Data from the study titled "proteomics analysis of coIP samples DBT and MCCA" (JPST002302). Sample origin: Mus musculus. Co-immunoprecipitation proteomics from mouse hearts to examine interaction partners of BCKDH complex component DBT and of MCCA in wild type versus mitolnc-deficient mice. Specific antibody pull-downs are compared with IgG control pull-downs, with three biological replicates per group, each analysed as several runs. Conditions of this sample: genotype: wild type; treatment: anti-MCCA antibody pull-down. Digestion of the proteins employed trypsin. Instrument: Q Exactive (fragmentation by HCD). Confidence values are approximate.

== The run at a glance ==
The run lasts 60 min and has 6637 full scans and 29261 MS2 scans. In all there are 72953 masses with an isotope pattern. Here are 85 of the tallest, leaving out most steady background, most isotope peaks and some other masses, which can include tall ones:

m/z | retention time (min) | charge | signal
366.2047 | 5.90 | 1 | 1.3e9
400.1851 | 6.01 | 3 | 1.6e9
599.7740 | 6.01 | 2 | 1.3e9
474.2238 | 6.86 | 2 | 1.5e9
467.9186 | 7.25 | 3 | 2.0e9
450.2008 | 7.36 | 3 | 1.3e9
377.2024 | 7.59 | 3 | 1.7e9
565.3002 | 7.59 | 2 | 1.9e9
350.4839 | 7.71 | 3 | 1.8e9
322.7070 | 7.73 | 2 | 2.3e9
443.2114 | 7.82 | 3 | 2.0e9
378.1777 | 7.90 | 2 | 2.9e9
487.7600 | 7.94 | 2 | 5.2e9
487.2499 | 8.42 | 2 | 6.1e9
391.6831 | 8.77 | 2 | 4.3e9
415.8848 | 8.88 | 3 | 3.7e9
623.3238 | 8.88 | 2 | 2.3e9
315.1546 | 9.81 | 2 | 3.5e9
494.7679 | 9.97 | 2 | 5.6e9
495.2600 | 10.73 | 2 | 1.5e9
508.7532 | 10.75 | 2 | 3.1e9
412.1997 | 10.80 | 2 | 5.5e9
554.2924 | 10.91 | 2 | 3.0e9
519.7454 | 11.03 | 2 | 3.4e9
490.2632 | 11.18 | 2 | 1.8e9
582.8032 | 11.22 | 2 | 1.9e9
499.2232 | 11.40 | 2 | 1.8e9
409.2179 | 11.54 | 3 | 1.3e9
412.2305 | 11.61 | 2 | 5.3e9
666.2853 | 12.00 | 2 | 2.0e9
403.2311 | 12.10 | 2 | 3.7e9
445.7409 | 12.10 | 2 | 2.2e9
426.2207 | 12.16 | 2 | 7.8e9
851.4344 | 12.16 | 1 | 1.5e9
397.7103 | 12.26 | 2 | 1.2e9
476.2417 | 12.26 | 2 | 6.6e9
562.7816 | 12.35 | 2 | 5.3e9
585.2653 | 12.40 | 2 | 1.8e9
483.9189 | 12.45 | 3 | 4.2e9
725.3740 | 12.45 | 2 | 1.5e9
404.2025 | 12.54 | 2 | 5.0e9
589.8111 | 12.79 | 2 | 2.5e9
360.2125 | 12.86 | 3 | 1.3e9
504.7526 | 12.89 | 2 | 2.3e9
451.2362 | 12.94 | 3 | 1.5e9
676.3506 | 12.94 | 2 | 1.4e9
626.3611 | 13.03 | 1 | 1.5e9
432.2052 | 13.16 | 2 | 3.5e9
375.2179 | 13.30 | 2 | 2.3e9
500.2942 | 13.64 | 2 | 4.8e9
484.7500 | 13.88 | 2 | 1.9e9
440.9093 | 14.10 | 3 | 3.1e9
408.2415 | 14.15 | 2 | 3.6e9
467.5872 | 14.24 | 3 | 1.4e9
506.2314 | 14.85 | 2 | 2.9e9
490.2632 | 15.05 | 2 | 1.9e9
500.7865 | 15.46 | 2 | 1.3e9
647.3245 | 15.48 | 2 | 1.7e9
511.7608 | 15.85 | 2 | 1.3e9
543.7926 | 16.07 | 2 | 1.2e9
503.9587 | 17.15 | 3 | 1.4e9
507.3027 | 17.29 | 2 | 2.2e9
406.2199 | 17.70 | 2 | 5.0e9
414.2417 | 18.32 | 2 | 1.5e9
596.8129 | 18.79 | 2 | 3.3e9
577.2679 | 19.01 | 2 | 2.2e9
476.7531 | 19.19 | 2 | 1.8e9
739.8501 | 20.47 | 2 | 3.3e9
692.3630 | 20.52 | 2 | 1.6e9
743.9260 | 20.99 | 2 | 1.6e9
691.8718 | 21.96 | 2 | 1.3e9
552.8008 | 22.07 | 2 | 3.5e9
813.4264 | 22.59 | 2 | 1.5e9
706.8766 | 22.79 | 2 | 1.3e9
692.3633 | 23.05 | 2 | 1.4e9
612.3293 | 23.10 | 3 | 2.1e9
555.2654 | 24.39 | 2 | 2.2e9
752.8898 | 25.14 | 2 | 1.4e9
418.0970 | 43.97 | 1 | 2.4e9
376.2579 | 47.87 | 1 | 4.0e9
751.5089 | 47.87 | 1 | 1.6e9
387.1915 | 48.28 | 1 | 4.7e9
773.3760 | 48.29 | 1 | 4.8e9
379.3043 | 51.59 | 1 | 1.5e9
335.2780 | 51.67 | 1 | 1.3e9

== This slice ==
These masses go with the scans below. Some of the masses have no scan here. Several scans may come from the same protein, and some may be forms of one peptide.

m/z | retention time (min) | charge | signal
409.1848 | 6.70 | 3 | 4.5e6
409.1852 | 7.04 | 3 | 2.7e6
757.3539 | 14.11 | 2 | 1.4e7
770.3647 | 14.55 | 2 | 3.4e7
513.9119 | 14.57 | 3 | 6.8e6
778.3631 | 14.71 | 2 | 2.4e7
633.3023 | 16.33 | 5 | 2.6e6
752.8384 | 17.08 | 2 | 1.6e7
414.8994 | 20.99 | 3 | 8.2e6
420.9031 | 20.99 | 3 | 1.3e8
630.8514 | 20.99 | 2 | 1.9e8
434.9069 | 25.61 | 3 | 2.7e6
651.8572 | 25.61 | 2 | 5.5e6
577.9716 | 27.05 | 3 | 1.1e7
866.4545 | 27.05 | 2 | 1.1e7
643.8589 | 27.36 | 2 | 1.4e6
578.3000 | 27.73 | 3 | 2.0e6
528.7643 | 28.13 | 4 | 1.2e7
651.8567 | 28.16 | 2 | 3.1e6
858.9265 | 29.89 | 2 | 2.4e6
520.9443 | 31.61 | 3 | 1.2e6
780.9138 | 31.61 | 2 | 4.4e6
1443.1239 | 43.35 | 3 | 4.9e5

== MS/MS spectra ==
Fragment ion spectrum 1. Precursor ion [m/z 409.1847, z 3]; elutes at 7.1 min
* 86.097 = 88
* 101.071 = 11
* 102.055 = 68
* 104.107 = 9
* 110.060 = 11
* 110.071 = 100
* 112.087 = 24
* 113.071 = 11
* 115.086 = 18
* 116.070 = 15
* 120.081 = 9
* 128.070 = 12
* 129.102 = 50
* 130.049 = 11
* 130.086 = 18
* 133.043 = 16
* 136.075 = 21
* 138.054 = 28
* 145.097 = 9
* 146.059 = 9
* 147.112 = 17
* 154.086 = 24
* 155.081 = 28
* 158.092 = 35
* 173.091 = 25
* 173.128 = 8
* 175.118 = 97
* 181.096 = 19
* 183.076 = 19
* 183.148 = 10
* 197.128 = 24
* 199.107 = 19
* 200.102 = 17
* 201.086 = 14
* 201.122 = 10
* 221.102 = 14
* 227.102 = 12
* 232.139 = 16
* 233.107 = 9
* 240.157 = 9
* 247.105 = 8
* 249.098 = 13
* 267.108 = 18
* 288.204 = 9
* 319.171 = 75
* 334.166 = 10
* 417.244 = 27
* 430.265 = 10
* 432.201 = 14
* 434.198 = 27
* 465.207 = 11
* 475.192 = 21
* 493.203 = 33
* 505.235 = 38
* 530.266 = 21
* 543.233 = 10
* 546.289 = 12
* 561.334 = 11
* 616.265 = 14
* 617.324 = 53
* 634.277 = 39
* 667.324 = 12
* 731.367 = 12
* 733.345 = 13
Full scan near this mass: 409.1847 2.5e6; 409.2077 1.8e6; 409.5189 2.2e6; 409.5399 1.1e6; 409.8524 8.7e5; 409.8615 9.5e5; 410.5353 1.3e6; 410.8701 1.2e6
Assignments: 175.118 y1 +R | 232.139 y2 +G | 319.171 y3 +S | 434.198 y4 +D | 505.235 y5 +A | 634.277 y6 +E | 733.345 y7 +V | 227.102 b2 +(+26)-EA | 493.203 b4 +EH | 247.105 b4 2+ | 158.092 y1-NH3 | 616.265 y6-H2O | 475.192 b4-H2O | 128.070 a1 | 199.107 a2 | 465.207 a4 | 102.055 immonium E | 110.071 immonium H | 112.087 immonium R-NH3
Best hit: (+26)-EAEHVEADSGR
Reliability: 85%
Lower-ranked matches: none

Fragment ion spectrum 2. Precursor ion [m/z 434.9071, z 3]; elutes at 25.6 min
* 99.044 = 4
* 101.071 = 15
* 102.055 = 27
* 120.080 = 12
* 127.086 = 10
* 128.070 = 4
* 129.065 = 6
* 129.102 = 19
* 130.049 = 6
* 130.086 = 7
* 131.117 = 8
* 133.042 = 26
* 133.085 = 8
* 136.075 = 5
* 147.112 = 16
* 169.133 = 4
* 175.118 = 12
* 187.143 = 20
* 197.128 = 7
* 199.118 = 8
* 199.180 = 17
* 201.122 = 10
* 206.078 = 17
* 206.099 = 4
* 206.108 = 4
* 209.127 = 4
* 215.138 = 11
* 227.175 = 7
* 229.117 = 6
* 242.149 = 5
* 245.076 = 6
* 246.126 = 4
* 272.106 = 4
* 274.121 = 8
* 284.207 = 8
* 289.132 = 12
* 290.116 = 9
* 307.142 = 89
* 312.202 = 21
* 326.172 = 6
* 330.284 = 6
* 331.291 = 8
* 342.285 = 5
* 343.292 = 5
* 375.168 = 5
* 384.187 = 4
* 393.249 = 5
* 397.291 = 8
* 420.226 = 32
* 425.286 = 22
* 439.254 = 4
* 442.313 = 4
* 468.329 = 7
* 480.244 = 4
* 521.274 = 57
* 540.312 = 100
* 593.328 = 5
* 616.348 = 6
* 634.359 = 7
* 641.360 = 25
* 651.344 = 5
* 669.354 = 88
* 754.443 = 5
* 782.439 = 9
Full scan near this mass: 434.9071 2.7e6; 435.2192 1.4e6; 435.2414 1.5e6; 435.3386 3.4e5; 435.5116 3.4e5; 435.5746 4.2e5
Assignments: 147.112 y1 +K | 307.142 y2 +C(cam) | 420.226 y3 +L | 521.274 y4 +T | 634.359 y5 +L | 199.118 b1 +(ac)-R | 312.202 b2 +I | 425.286 b3 +L | 540.312 b4 +D | 669.354 b5 +E | 782.439 b6 +L | 129.102 y1-H2O | 130.086 y1-NH3 | 289.132 y2-H2O | 290.116 y2-NH3 | 616.348 y5-H2O | 651.344 b5-H2O | 326.172 b5-H2O 2+ | 284.207 a2 | 397.291 a3 | 641.360 a5 | 754.443 a6 | 187.143 int(LT-CO) | 197.128 int(LT-H2O) | 199.180 int(IL-CO) | 201.122 int(LD-CO) | 215.138 int(LT) | 227.175 int(IL) | 229.117 int(LD) | 245.076 int(DE) | 246.126 int(LC(cam)-CO) | 274.121 int(LC(cam)) | 375.168 int(TLC(cam)) | 102.055 immonium E | 133.042 immonium C(cam)
Best hit: (ac)-RILDELTLC(cam)K
Reliability: 85%
Lower-ranked matches: none

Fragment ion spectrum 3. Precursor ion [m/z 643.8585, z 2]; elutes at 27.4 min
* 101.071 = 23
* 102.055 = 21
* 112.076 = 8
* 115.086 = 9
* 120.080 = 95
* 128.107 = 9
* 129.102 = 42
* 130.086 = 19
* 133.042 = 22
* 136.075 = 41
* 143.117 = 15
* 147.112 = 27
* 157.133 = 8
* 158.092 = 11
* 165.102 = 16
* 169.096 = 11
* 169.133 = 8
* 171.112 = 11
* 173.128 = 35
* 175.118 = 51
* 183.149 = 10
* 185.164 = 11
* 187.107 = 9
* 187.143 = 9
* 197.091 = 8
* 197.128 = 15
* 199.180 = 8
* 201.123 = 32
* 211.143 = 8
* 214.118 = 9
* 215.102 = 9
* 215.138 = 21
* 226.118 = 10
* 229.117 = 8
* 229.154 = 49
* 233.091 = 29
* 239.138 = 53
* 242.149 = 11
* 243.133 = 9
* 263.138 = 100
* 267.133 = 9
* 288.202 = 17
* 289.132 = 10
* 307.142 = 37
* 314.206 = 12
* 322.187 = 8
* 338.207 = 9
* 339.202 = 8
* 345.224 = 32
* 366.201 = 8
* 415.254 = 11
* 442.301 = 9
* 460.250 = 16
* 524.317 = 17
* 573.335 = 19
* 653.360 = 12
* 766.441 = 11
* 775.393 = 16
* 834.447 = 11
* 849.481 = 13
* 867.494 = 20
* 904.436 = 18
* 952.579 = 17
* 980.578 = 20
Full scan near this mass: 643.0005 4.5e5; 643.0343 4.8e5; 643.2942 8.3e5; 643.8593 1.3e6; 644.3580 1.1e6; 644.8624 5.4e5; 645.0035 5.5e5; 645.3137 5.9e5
Assignments: none made
Best hit: unknown

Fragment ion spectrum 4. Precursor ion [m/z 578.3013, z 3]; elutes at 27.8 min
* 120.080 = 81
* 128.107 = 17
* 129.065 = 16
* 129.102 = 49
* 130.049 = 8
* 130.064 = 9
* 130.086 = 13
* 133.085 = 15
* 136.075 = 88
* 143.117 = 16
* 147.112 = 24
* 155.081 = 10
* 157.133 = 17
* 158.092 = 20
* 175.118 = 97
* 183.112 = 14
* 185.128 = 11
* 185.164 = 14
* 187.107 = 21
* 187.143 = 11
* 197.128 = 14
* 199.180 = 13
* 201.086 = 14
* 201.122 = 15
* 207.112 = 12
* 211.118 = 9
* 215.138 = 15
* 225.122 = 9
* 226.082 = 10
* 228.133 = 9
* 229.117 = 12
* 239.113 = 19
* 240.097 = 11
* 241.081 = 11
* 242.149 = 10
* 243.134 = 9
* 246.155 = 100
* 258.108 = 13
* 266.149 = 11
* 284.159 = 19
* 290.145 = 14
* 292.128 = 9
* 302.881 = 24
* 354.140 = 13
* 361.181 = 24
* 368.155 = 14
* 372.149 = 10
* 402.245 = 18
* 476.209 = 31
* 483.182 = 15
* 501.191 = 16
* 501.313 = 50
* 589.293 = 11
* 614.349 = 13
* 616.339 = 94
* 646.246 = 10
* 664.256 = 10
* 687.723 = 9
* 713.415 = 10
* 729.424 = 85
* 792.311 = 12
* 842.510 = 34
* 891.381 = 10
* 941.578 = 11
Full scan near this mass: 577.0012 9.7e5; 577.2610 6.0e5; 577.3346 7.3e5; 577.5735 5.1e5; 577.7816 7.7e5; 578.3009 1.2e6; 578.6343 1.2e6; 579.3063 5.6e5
Assignments: 175.118 y1 +R | 246.155 y2 +A | 729.424 y6 | 842.510 y7 +L | 941.578 y8 +V | 372.149 b3 +QN(deam)Q | 501.191 b4 +E | 664.256 b5 +Y | 792.311 b6 +Q | 891.381 b7 +V | 158.092 y1-NH3 | 226.082 b2-H2O | 354.140 b3-H2O | 483.182 b4-H2O | 646.246 b5-H2O | 136.075 immonium Y
Best hit: QN(deam)QEYQVLLDVRAR
Reliability: 45%
Lower-ranked matches: QNQ(deam)EYQVLLDVRAR (confidence 40%); Q(deam)NQEYQVLLDVRAR (confidence 10%)

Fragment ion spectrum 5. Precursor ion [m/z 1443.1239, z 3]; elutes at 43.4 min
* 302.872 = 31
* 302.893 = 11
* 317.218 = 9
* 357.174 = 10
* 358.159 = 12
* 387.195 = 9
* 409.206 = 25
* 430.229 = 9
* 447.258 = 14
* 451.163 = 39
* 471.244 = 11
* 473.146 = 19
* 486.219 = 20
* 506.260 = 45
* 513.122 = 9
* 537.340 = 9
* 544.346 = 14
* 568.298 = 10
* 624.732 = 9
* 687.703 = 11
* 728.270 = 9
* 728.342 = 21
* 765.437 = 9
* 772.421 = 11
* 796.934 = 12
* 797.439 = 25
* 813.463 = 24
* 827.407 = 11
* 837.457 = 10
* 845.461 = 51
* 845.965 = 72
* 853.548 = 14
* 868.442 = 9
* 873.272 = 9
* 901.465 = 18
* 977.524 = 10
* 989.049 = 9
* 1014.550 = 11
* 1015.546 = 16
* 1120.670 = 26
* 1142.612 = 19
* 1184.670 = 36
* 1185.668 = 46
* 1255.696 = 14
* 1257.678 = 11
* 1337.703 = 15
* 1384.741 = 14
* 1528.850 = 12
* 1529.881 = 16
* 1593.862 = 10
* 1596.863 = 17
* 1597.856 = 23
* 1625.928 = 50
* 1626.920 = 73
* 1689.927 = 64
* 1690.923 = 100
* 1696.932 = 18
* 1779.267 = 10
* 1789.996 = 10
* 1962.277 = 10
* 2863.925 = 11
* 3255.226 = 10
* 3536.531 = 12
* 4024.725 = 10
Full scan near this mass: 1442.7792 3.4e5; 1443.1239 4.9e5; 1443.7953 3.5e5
Assignments: 317.218 y3 +IGK | 544.346 y5 +LN | 853.548 y8 +PVI | 1184.670 y11 +PSM(ox) | 796.934 y15 2+ | 1689.927 y16 +P | 845.461 y16 2+ | 447.258 b4 | 772.421 b7 +PDL | 901.465 b8 +E | 1014.550 b9 +L | 1142.612 b10 +Q | 1255.696 b11 +L | 1596.863 b14 +QNV | 1120.670 y11-CH4SO | 1625.928 y16-CH4SO | 813.463 y16-CH4SO 2+ | 357.174 int(VQE) | 358.159 int(DLE) | 409.206 int(PPVD) | 471.244 int(DLEL) | 486.219 int(QELD) | 506.260 int(PPPVD) | 537.340 int(PVILN) | 568.298 int(PDLEL) | 797.439 y15 2+ 13C | 845.965 y16 2+ 13C | 1015.546 b9 13C | 1185.668 y11 13C | 1597.856 b14 13C | 1626.920 y16-CH4SO 13C | 1690.923 y16 13C
Best hit: VFLSPDLELQLQNVVQELDLEIVPPPVDPSM(ox)PVILNIGK at M+3
Reliability: 45%
Lower-ranked matches: VFLSPDLELQLQ(deam)NVVQELDLEIVPPPVDPSM(ox)PVILNIGK at M+2 (confidence 35%); VFLSPDLELQLQN(deam)VVQELDLEIVPPPVDPSM(ox)PVILNIGK at M+2 (confidence 5%)
Protein: ATP-dependent RNA helicase A (Dhx9, O70133)

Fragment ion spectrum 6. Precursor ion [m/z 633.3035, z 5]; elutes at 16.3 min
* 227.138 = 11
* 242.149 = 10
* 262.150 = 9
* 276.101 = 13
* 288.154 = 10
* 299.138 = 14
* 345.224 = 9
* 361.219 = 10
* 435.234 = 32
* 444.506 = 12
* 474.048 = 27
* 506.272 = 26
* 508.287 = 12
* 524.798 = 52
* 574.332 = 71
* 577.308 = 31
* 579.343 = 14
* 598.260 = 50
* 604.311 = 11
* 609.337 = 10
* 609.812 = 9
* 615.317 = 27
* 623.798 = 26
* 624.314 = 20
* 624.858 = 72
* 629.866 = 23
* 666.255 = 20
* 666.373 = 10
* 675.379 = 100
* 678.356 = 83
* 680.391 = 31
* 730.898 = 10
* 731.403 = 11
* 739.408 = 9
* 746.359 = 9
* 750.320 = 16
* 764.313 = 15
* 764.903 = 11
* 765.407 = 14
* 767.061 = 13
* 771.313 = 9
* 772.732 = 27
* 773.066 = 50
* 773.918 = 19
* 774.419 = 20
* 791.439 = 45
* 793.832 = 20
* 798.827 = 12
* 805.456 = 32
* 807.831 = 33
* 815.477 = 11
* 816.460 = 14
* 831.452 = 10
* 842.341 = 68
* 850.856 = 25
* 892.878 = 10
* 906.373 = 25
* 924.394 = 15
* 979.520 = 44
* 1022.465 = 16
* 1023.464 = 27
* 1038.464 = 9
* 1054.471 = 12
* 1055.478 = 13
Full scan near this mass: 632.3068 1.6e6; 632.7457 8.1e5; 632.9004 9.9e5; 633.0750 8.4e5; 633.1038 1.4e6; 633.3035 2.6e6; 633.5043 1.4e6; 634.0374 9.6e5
Assignments: 815.477 y7 | 579.343 y10 2+ +VSR | 629.866 y11 2+ +T | 773.918 y13 2+ +C(cam)Q | 598.260 b4 | 666.255 b9 2+ | 444.506 b9 3+ | 764.313 b11 2+ +PV | 807.831 b12 2+ +S | 764.903 y13-H2O 2+ | 765.407 y13-NH3 2+ | 798.827 b12-H2O 2+ | 299.138 a2 | 774.419 y13 2+ 13C
Best hit: YYRDPC(cam)C(cam)C(cam)RPVSC(cam)QTVSRPVTFVPR at M+2
Reliability: 85%
Lower-ranked matches: none

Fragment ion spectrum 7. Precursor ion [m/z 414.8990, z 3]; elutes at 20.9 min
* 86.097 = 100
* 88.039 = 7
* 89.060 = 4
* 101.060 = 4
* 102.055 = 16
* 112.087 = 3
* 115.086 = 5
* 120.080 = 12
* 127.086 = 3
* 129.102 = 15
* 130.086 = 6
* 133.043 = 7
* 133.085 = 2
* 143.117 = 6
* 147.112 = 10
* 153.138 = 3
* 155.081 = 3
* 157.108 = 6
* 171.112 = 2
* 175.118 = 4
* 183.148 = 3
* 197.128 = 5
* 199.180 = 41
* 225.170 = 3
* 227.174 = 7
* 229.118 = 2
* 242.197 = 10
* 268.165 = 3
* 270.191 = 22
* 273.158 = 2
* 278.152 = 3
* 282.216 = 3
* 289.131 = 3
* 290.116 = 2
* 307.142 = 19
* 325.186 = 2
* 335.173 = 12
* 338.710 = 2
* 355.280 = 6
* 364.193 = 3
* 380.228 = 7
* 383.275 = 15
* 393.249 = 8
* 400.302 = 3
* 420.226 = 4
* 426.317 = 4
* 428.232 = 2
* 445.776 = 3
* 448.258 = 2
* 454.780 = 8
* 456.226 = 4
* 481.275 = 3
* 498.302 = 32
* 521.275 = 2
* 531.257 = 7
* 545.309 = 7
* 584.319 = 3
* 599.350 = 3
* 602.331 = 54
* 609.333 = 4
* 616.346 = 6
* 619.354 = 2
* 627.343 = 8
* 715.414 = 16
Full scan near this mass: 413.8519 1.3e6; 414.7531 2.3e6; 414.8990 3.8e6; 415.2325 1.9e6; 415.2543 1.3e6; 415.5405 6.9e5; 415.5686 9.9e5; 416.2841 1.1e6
Compared with scan 2, this peptide measures about 60.02 Da lighter. Shared peaks include scan 2's y1, y2 and y3.
Assignments: 147.112 y1 +K | 307.142 y2 +C(cam) | 420.226 y3 +L | 616.346 y5 +LT(-h2o) | 270.191 b2 +RI | 383.275 b3 +L | 498.302 b4 +D | 627.343 b5 +E | 129.102 y1-H2O | 130.086 y1-NH3 | 289.131 y2-H2O | 290.116 y2-NH3 | 364.193 y6-H2O 2+ | 127.086 b2-NH3 2+ | 481.275 b4-NH3 | 609.333 b5-H2O | 242.197 a2 | 355.280 a3 | 599.350 a5 | 197.128 int(LT(-h2o)) | 199.180 int(IL-CO) | 227.174 int(IL) | 229.118 int(LD) | 86.097 immonium L/I | 88.039 immonium D | 102.055 immonium E | 112.087 immonium R-NH3 | 133.043 immonium C(cam)
Best hit: RILDELT(-h2o)LC(cam)K
Reliability: 65%
Lower-ranked matches: RILDE(-h2o)LTLC(cam)K (confidence 10%)

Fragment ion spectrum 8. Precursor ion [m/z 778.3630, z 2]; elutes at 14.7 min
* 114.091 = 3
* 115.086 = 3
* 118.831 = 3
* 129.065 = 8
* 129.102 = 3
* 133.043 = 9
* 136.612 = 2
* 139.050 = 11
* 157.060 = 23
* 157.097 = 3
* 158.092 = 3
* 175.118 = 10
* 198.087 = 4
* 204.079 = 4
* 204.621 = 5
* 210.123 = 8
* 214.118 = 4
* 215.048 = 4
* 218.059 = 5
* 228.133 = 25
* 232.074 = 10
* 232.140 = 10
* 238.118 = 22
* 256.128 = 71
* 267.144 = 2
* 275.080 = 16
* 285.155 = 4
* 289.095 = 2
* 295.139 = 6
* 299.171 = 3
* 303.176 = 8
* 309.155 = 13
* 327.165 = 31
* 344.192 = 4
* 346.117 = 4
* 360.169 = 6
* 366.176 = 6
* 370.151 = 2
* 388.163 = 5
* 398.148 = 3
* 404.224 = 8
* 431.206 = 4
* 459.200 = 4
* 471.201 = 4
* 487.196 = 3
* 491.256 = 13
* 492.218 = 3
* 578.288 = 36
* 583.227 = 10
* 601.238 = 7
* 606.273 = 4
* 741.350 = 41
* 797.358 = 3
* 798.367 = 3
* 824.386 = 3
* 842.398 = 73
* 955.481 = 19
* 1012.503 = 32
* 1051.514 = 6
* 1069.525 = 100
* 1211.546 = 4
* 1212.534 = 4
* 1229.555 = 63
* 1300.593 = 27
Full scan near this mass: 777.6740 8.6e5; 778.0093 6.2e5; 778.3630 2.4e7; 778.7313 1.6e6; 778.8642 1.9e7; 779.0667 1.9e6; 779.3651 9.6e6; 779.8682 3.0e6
Assignments: 175.118 y1 +R | 232.140 y2 +G | 303.176 y3 +A | 404.224 y4 +T | 491.256 y5 +S | 578.288 y6 +S | 741.350 y7 +Y | 842.398 y8 +T | 955.481 y9 +L | 1012.503 y10 +G | 1069.525 y11 +G | 1229.555 y12 +C(cam) | 1300.593 y13 +A | 157.060 b2 +(ac)-GG | 256.128 b3 +V | 327.165 b4 +A | 487.196 b5 +C(cam) | 601.238 b7 +GG | 158.092 y1-NH3 | 824.386 y8-H2O | 1051.514 y11-H2O | 1211.546 y12-H2O | 1212.534 y12-NH3 | 606.273 y12-H2O 2+ | 139.050 b2-H2O | 238.118 b3-H2O | 309.155 b4-H2O | 583.227 b7-H2O | 797.358 b9-H2O | 129.065 a2 | 228.133 a3 | 299.171 a4 | 459.200 a5 | 129.102 int(GV-CO) | 157.097 int(GV) | 204.079 int(AC(cam)-CO) | 218.059 int(C(cam)G) | 232.074 int(AC(cam)) | 275.080 int(C(cam)GG) | 289.095 int(AC(cam)G) | 346.117 int(AC(cam)GG) | 388.163 int(GVAC(cam)) | 133.043 immonium C(cam) | 798.367 b9-H2O 13C
Best hit: (ac)-GGVAC(cam)GGLTYSSTAGR
Reliability: 80%
Lower-ranked matches: none

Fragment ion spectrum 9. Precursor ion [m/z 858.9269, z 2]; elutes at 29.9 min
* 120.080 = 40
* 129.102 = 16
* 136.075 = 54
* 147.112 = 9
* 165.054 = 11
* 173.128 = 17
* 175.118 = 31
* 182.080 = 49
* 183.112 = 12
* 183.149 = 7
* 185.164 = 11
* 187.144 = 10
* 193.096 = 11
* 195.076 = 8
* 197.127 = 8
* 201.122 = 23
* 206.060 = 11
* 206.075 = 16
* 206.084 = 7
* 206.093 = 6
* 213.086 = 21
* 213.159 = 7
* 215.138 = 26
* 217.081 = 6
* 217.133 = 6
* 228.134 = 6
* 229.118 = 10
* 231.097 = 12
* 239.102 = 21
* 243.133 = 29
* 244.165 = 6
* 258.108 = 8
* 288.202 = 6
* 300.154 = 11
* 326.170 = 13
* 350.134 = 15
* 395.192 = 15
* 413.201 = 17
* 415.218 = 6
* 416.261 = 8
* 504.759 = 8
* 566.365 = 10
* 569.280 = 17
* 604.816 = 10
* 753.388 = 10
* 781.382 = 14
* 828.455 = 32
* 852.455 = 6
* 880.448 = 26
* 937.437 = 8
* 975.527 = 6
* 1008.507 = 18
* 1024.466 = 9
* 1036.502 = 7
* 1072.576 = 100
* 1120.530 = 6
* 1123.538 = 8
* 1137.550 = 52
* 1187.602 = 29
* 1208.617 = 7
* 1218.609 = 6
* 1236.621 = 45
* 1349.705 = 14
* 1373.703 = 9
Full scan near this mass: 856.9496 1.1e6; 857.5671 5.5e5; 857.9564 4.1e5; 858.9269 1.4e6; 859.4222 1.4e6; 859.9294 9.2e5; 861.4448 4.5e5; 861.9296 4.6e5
Assignments: 182.080 y1 +Y | 239.102 y2 +G | 201.122 b2 +LS | 781.382 b7 | 880.448 b8 +V | 1008.507 b9 +Q | 504.759 b9 2+ | 1137.550 b10 +E | 569.280 b10 2+ | 1236.621 b11 +V | 1349.705 b12 +L | 350.134 y3-H2O | 183.112 b2-H2O | 1120.530 b10-NH3 | 1218.609 b11-H2O | 173.128 a2 | 753.388 a7 | 852.455 a8 | 1208.617 a11 | 300.154 int(LEG) | 136.075 immonium Y
Best hit: LSSELNHVQEVLEGY
Reliability: 99%
Lower-ranked matches: none

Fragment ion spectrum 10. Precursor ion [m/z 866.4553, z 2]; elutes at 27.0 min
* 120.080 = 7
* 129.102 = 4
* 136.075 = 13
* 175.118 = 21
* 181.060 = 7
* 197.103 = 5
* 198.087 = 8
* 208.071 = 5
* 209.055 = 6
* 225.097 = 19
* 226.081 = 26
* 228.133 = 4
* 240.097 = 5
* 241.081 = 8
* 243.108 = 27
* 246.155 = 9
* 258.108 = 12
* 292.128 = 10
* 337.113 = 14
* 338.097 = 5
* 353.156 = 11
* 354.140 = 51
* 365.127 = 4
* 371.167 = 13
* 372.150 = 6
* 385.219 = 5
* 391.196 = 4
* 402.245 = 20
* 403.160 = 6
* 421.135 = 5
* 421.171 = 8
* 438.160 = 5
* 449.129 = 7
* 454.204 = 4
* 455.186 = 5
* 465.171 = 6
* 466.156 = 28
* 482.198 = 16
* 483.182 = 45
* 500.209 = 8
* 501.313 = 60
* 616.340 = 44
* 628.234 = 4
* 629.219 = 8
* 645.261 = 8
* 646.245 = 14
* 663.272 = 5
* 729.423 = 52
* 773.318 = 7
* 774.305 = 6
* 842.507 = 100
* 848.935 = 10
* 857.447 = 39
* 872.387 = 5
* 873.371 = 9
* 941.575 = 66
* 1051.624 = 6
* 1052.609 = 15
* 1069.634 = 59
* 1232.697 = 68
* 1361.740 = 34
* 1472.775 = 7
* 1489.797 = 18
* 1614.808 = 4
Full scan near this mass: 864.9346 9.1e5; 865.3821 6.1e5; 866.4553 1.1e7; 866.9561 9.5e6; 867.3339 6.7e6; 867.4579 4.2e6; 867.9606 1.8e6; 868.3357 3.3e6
Assignments: 175.118 y1 +R | 246.155 y2 +A | 501.313 y4 +VR | 616.340 y5 +D | 729.423 y6 +L | 842.507 y7 +L | 941.575 y8 +V | 1069.634 y9 +Q | 1232.697 y10 +Y | 1361.740 y11 +E | 1489.797 y12 +Q | 243.108 b2 +QN | 371.167 b3 +Q | 500.209 b4 +E | 663.272 b5 +Y | 1051.624 y9-H2O | 1052.609 y9-NH3 | 1472.775 y12-NH3 | 225.097 b2-H2O | 226.081 b2-NH3 | 353.156 b3-H2O | 354.140 b3-NH3 | 482.198 b4-H2O | 483.182 b4-NH3 | 645.261 b5-H2O | 646.245 b5-NH3 | 773.318 b6-H2O | 774.305 b6-NH3 | 872.387 b7-H2O | 873.371 b7-NH3 | 857.447 p-H2O 2+ | 228.133 int(QV) | 240.097 int(QE-H2O) | 258.108 int(QE) | 292.128 int(YQ) | 372.150 int(NQE) | 391.196 int(YQV) | 403.160 int(QEY-H2O) | 421.171 int(QEY) | 136.075 immonium Y
Best hit: QNQEYQVLLDVRAR
Reliability: 99%
Lower-ranked matches: none

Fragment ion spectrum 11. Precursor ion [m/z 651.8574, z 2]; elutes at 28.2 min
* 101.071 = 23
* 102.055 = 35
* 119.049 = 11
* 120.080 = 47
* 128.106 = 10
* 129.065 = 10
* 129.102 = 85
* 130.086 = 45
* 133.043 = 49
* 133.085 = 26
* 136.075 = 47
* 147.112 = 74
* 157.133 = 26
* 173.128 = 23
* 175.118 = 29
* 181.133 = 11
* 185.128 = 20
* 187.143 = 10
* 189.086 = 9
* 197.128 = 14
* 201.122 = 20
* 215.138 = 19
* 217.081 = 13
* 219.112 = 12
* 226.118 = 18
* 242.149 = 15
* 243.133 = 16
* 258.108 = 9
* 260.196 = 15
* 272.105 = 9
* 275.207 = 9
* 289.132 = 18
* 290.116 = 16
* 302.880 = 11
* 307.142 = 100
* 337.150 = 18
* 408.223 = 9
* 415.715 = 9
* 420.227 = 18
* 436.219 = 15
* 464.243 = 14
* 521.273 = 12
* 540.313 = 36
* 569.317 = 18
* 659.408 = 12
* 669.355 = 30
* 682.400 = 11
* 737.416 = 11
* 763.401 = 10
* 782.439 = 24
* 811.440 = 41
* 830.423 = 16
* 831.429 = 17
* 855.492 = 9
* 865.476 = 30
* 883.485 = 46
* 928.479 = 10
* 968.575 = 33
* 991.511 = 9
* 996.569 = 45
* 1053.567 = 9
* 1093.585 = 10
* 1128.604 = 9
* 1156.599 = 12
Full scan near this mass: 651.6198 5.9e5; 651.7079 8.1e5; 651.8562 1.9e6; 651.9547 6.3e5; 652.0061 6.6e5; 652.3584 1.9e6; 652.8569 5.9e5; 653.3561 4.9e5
The same neutral mass as scan 2, at another charge, but 3 min later. The peaks in common include scan 2's b4, b5, b6, y1, y2, y3 and y4.
Assignments: 147.112 y1 +K | 307.142 y2 +C(cam) | 420.227 y3 +L | 521.273 y4 +T | 763.401 y6 +EL | 991.511 y8 +LD | 540.313 b4 | 669.355 b5 +E | 782.439 b6 +L | 883.485 b7 +T | 996.569 b8 +L | 1156.599 b9 +C(cam) | 129.102 y1-H2O | 130.086 y1-NH3 | 289.132 y2-H2O | 290.116 y2-NH3 | 865.476 b7-H2O | 855.492 a7 | 968.575 a8 | 1128.604 a9 | 102.055 immonium E | 133.043 immonium C(cam)
Best hit: (ac)-RILDELTLC(cam)K
Reliability: 80%
Lower-ranked matches: none

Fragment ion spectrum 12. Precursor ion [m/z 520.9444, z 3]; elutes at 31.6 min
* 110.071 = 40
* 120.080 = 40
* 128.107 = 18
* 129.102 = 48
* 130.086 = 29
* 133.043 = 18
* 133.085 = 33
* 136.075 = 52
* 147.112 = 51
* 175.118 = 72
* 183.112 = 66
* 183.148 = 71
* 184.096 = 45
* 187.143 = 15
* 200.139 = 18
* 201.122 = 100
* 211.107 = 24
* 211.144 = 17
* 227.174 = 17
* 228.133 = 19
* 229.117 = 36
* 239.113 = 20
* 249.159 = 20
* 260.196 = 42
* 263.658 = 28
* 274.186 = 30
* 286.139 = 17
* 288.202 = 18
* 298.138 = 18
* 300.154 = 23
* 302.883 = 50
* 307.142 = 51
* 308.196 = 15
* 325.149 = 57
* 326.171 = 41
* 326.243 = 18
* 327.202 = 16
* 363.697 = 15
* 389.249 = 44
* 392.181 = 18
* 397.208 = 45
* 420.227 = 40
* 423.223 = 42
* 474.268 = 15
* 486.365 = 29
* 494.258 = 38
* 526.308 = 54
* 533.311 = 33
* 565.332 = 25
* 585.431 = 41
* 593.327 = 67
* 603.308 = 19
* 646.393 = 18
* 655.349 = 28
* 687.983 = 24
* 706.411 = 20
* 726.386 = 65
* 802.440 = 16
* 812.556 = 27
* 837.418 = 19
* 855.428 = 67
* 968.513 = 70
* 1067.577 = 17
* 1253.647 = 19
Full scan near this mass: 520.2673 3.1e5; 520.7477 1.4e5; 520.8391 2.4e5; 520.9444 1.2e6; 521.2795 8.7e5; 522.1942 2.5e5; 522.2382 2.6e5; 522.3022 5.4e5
Assignments: 175.118 y1 +R | 288.202 y2 +L | 389.249 y3 +T | 526.308 y4 +H | 263.658 y4 2+ | 655.349 y5 +E | 726.386 y6 +A | 363.697 y6 2+ | 855.428 y7 +E | 968.513 y8 +I | 1067.577 y9 +V | 1253.647 y11 +DA | 308.196 b3 +PPL | 423.223 b4 +D | 494.258 b5 +A | 593.327 b6 +V | 706.411 b7 +I | 837.418 y7-H2O | 565.332 a6 | 286.139 int(DAV) | 300.154 int(LDA) | 326.171 int(PLD) | 397.208 int(PLDA) | 110.071 immonium H
Best hit: PPLDAVIEAEHTLR
Reliability: 90%
Lower-ranked matches: none
Protein: a variant or close relative of ATP-dependent RNA helicase A (Dhx9, O70133)

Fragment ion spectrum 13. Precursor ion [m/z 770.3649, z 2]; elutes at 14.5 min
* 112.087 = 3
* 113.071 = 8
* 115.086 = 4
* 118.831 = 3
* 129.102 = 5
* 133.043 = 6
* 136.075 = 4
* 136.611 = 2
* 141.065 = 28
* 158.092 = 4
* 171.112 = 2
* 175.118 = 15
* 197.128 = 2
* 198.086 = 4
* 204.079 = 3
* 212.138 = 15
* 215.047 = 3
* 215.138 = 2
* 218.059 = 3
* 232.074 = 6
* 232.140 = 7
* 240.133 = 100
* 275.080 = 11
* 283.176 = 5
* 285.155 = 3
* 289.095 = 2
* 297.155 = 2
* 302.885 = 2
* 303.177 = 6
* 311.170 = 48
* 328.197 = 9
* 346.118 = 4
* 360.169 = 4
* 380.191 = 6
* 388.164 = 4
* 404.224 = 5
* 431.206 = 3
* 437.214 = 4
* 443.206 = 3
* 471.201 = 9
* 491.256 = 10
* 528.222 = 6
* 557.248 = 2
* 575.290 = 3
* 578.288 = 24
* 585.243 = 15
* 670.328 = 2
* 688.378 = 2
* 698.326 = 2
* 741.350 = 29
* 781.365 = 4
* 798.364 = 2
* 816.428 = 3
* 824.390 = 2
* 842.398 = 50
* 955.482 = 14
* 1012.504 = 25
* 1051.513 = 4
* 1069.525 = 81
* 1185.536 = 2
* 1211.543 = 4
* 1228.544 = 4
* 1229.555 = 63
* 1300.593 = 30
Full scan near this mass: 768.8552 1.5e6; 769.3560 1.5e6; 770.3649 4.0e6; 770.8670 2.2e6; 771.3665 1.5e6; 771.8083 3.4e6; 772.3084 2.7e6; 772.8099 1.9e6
Assignments: 175.118 y1 +R | 232.140 y2 +G | 303.177 y3 +A | 404.224 y4 +T | 491.256 y5 +S | 578.288 y6 +S | 741.350 y7 +Y | 842.398 y8 +T | 955.482 y9 +L | 1012.504 y10 +G | 1069.525 y11 +G | 1229.555 y12 +C(cam) | 1300.593 y13 +A | 141.065 b2 +(+26)-GG | 240.133 b3 +V | 311.170 b4 +A | 471.201 b5 +C(cam) | 528.222 b6 +G | 585.243 b7 +G | 698.326 b8 +L | 158.092 y1-NH3 | 824.390 y8-H2O | 1051.513 y11-H2O | 1211.543 y12-H2O | 781.365 b9-H2O | 113.071 a2 | 212.138 a3 | 283.176 a4 | 443.206 a5 | 557.248 a7 | 670.328 a8 | 171.112 int(VA) | 197.128 int(LT-H2O) | 204.079 int(AC(cam)-CO) | 215.138 int(LT) | 218.059 int(C(cam)G) | 232.074 int(AC(cam)) | 275.080 int(C(cam)GG) | 289.095 int(AC(cam)G) | 346.118 int(AC(cam)GG) | 388.164 int(GVAC(cam)) | 112.087 immonium R-NH3 | 133.043 immonium C(cam) | 136.075 immonium Y
Best hit: (+26)-GGVAC(cam)GGLTYSSTAGR
Reliability: 90%
Lower-ranked matches: none

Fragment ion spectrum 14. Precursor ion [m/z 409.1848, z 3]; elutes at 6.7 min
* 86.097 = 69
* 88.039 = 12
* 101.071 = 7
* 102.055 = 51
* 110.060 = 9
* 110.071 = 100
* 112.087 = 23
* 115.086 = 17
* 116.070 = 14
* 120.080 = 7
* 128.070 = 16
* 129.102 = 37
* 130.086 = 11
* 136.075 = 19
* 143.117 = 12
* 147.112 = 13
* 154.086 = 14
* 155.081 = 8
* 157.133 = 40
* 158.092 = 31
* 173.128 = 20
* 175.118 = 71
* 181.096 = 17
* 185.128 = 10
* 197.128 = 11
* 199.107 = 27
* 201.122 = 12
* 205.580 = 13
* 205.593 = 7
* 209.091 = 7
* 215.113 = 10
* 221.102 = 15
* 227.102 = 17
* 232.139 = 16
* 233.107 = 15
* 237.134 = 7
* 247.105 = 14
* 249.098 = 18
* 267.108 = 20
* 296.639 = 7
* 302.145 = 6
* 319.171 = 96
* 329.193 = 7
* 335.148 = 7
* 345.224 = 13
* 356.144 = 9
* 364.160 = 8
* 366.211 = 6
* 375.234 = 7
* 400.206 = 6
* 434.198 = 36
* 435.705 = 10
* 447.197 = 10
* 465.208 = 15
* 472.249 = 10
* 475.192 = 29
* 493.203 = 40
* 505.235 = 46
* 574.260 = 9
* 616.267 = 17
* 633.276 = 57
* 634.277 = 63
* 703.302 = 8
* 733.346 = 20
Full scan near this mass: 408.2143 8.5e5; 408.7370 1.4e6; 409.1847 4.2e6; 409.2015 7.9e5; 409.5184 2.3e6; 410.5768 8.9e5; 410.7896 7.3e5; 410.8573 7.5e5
Same precursor as scan 1 and at about the same time. Recurring here: scan 1's b4 2+, y1, y2, y3, y4, y5, y6 and y7.
Assignments: 175.118 y1 +R | 232.139 y2 +G | 319.171 y3 +S | 434.198 y4 +D | 505.235 y5 +A | 634.277 y6 +E | 733.346 y7 +V | 435.705 y8 2+ +H | 227.102 b2 +(+26)-EA | 356.144 b3 +E | 493.203 b4 +H | 247.105 b4 2+ | 296.639 b5 2+ +V | 158.092 y1-NH3 | 215.113 y2-NH3 | 302.145 y3-NH3 | 616.267 y6-H2O | 209.091 b2-H2O | 475.192 b4-H2O | 574.260 b5-H2O | 703.302 b6-H2O | 128.070 a1 | 199.107 a2 | 465.208 a4 | 237.134 int(HV) | 249.098 int(EH-H2O) | 267.108 int(EH) | 88.039 immonium D | 102.055 immonium E | 110.071 immonium H | 112.087 immonium R-NH3
Best hit: (+26)-EAEHVEADSGR
Reliability: 90%
Lower-ranked matches: none

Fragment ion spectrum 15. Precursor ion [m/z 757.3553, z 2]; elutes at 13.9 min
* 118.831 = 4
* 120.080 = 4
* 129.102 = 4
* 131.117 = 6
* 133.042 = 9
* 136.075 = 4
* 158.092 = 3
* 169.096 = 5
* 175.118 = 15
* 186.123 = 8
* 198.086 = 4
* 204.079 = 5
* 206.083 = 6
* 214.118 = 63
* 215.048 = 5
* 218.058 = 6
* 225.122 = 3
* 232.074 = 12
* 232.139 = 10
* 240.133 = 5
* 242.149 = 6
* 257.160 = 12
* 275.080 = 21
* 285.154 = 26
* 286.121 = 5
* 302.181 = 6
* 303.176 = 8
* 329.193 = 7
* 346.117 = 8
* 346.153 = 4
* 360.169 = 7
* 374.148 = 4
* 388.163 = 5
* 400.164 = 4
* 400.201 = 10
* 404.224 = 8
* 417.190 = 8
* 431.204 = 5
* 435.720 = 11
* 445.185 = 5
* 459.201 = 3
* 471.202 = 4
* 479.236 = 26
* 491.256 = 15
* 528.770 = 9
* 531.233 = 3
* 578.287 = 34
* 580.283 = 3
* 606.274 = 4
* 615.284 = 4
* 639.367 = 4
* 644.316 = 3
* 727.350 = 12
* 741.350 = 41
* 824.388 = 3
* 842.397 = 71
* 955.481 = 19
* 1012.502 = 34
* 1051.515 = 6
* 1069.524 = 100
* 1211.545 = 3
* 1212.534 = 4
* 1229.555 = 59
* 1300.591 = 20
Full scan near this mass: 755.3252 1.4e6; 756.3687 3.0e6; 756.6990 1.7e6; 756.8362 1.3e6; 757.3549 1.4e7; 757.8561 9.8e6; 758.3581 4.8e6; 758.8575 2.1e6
Compared with scan 13, the neutral mass is about 26.02 Da lighter. Recurring here: scan 13's y6, y7, y8, y9, y10, y11, y12 and y13. Shifted by that mass: that scan's b3 to 214.118, b4 to 285.154, b5 to 445.185.
Assignments: 175.118 y1 +R | 232.139 y2 +G | 303.176 y3 +A | 404.224 y4 +T | 491.256 y5 +S | 578.287 y6 +S | 741.350 y7 +Y | 842.397 y8 +T | 955.481 y9 +L | 1012.502 y10 +G | 1069.524 y11 +G | 1229.555 y12 +C(cam) | 615.284 y12 2+ | 1300.591 y13 +A | 214.118 b3 +GGV | 285.154 b4 +A | 445.185 b5 +C(cam) | 158.092 y1-NH3 | 824.388 y8-H2O | 1051.515 y11-H2O | 1212.534 y12-NH3 | 606.274 y12-H2O 2+ | 186.123 a3 | 257.160 a4 | 417.190 a5 | 204.079 int(AC(cam)-CO) | 218.058 int(C(cam)G) | 232.074 int(AC(cam)) | 275.080 int(C(cam)GG) | 346.117 int(AC(cam)GG) | 388.163 int(GVAC(cam)) | 133.042 immonium C(cam) | 136.075 immonium Y
Best hit: GGVAC(cam)GGLTYSSTAGR
Reliability: 99%
Lower-ranked matches: none

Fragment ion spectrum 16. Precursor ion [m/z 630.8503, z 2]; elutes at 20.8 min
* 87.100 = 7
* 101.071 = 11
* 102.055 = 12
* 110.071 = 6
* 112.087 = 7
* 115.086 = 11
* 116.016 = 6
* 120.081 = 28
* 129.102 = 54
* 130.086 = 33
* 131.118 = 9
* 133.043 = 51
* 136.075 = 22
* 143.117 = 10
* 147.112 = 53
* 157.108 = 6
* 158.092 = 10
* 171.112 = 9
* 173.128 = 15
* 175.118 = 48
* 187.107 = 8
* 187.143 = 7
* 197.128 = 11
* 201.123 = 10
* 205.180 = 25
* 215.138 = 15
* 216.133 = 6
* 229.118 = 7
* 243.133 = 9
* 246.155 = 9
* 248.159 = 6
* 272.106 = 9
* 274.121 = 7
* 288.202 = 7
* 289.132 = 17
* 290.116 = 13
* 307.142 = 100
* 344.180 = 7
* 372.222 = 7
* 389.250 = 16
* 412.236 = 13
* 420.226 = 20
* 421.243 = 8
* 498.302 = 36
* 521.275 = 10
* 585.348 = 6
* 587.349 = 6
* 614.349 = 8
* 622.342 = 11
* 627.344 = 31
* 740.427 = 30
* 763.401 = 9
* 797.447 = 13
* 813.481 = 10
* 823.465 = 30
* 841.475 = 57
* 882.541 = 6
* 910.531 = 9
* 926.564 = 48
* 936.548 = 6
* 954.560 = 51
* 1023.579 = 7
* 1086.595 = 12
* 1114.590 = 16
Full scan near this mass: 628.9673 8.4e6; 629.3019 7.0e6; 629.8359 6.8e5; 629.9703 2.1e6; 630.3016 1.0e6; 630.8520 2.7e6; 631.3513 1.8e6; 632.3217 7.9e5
Relative to scan 2, the neutral mass is about 42.01 Da lighter. The peaks in common include scan 2's y1, y2, y3 and y4. Moved by the same mass: scan 2's b4 to 498.302, b5 to 627.344, b6 to 740.427.
Assignments: 147.112 y1 +K | 307.142 y2 +C(cam) | 420.226 y3 +L | 521.275 y4 +T | 763.401 y6 +EL | 498.302 b4 | 627.344 b5 +E | 740.427 b6 +L | 841.475 b7 +T | 421.243 b7 2+ | 954.560 b8 +L | 1114.590 b9 +C(cam) | 129.102 y1-H2O | 130.086 y1-NH3 | 289.132 y2-H2O | 290.116 y2-NH3 | 823.465 b7-H2O | 412.236 b7-H2O 2+ | 936.548 b8-H2O | 813.481 a7 | 926.564 a8 | 1086.595 a9 | 622.342 p-NH3 2+ | 187.143 int(LT-CO) | 197.128 int(LT-H2O) | 201.123 int(LD-CO) | 215.138 int(LT) | 229.118 int(LD) | 243.133 int(EL) | 274.121 int(LC(cam)) | 344.180 int(ELT) | 102.055 immonium E | 112.087 immonium R-NH3 | 133.043 immonium C(cam)
Best hit: RILDELTLC(cam)K
Reliability: 99%
Lower-ranked matches: none

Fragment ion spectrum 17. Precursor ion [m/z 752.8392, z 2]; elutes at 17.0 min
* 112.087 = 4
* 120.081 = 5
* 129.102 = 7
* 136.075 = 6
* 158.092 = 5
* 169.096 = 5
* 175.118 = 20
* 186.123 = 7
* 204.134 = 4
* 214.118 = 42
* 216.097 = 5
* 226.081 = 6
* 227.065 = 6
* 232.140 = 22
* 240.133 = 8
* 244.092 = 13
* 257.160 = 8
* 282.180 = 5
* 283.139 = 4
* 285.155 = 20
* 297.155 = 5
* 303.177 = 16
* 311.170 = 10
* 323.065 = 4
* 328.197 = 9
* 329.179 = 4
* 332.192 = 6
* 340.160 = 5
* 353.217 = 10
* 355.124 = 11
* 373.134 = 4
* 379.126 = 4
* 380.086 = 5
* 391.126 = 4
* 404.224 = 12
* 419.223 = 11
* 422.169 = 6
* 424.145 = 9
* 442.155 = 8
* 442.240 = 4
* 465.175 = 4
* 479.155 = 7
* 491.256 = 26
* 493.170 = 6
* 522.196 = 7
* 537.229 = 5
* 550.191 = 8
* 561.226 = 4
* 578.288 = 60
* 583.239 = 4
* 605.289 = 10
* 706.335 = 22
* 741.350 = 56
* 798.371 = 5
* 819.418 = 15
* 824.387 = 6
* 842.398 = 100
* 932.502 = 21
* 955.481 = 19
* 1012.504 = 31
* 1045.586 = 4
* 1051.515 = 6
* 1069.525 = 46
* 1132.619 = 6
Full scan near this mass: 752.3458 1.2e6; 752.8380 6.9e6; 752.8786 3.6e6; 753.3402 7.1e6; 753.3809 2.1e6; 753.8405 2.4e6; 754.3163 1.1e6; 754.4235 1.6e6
Relative to scan 15, the neutral mass is about 9.03 Da lighter. Recurring here: that scan's y4, y5, y6, y7, y8, y9, y10 and y11.
Assignments: 175.118 y1 +R | 232.140 y2 +G | 303.177 y3 +A | 404.224 y4 +T | 491.256 y5 +S | 578.288 y6 +S | 741.350 y7 +Y | 842.398 y8 +T | 955.481 y9 +L | 1012.504 y10 +G | 1069.525 y11 +G | 214.118 b3 +GGV | 285.155 b4 +A | 493.170 b6 +C(triox)G | 550.191 b7 +G | 158.092 y1-NH3 | 824.387 y8-H2O | 1051.515 y11-H2O | 186.123 a3 | 257.160 a4 | 465.175 a6 | 522.196 a7 | 329.179 int(GGLT) | 379.126 int(GVAC(triox)) | 112.087 immonium R-NH3 | 136.075 immonium Y
Best hit: GGVAC(triox)GGLTYSSTAGR
Reliability: 90%
Lower-ranked matches: none

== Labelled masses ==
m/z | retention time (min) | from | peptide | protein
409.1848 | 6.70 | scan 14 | (+26)-EAEHVEADSGR | -
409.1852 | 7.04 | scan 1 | (+26)-EAEHVEADSGR | -
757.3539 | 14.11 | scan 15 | GGVAC(cam)GGLTYSSTAGR | -
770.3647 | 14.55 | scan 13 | (+26)-GGVAC(cam)GGLTYSSTAGR | -
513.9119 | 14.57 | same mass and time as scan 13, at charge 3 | (+26)-GGVAC(cam)GGLTYSSTAGR | -
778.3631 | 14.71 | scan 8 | (ac)-GGVAC(cam)GGLTYSSTAGR (uncertain) | -
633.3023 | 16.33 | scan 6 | YYRDPC(cam)C(cam)C(cam)RPVSC(cam)QTVSRPVTFVPR at M+2 | -
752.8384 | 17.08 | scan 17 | GGVAC(triox)GGLTYSSTAGR | -
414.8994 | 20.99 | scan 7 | RILDELT(-h2o)LC(cam)K (uncertain) | -
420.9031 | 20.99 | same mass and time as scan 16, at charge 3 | RILDELTLC(cam)K | -
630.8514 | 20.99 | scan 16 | RILDELTLC(cam)K | -
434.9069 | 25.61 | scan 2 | (ac)-RILDELTLC(cam)K | -
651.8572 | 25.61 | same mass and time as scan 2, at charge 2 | (ac)-RILDELTLC(cam)K | -
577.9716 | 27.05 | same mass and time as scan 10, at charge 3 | QNQEYQVLLDVRAR | -
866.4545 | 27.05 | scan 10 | QNQEYQVLLDVRAR | -
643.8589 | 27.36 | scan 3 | not assigned | -
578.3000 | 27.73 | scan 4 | QN(deam)QEYQVLLDVRAR (site uncertain) | -
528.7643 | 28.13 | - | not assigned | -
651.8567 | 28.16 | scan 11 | (ac)-RILDELTLC(cam)K (uncertain) | -
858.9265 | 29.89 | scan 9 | LSSELNHVQEVLEGY | -
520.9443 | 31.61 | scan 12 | PPLDAVIEAEHTLR | a variant or close relative of Dhx9
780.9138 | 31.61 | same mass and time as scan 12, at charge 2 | PPLDAVIEAEHTLR | a variant or close relative of Dhx9
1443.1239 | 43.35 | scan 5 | VFLSPDLELQLQNVVQELDLEIVPPPVDPSM(ox)PVILNIGK at M+3 (uncertain) | Dhx9

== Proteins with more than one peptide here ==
- Scans 5 and 12: 2 peptides of ATP-dependent RNA helicase A (Dhx9, O70133) or of its close relatives.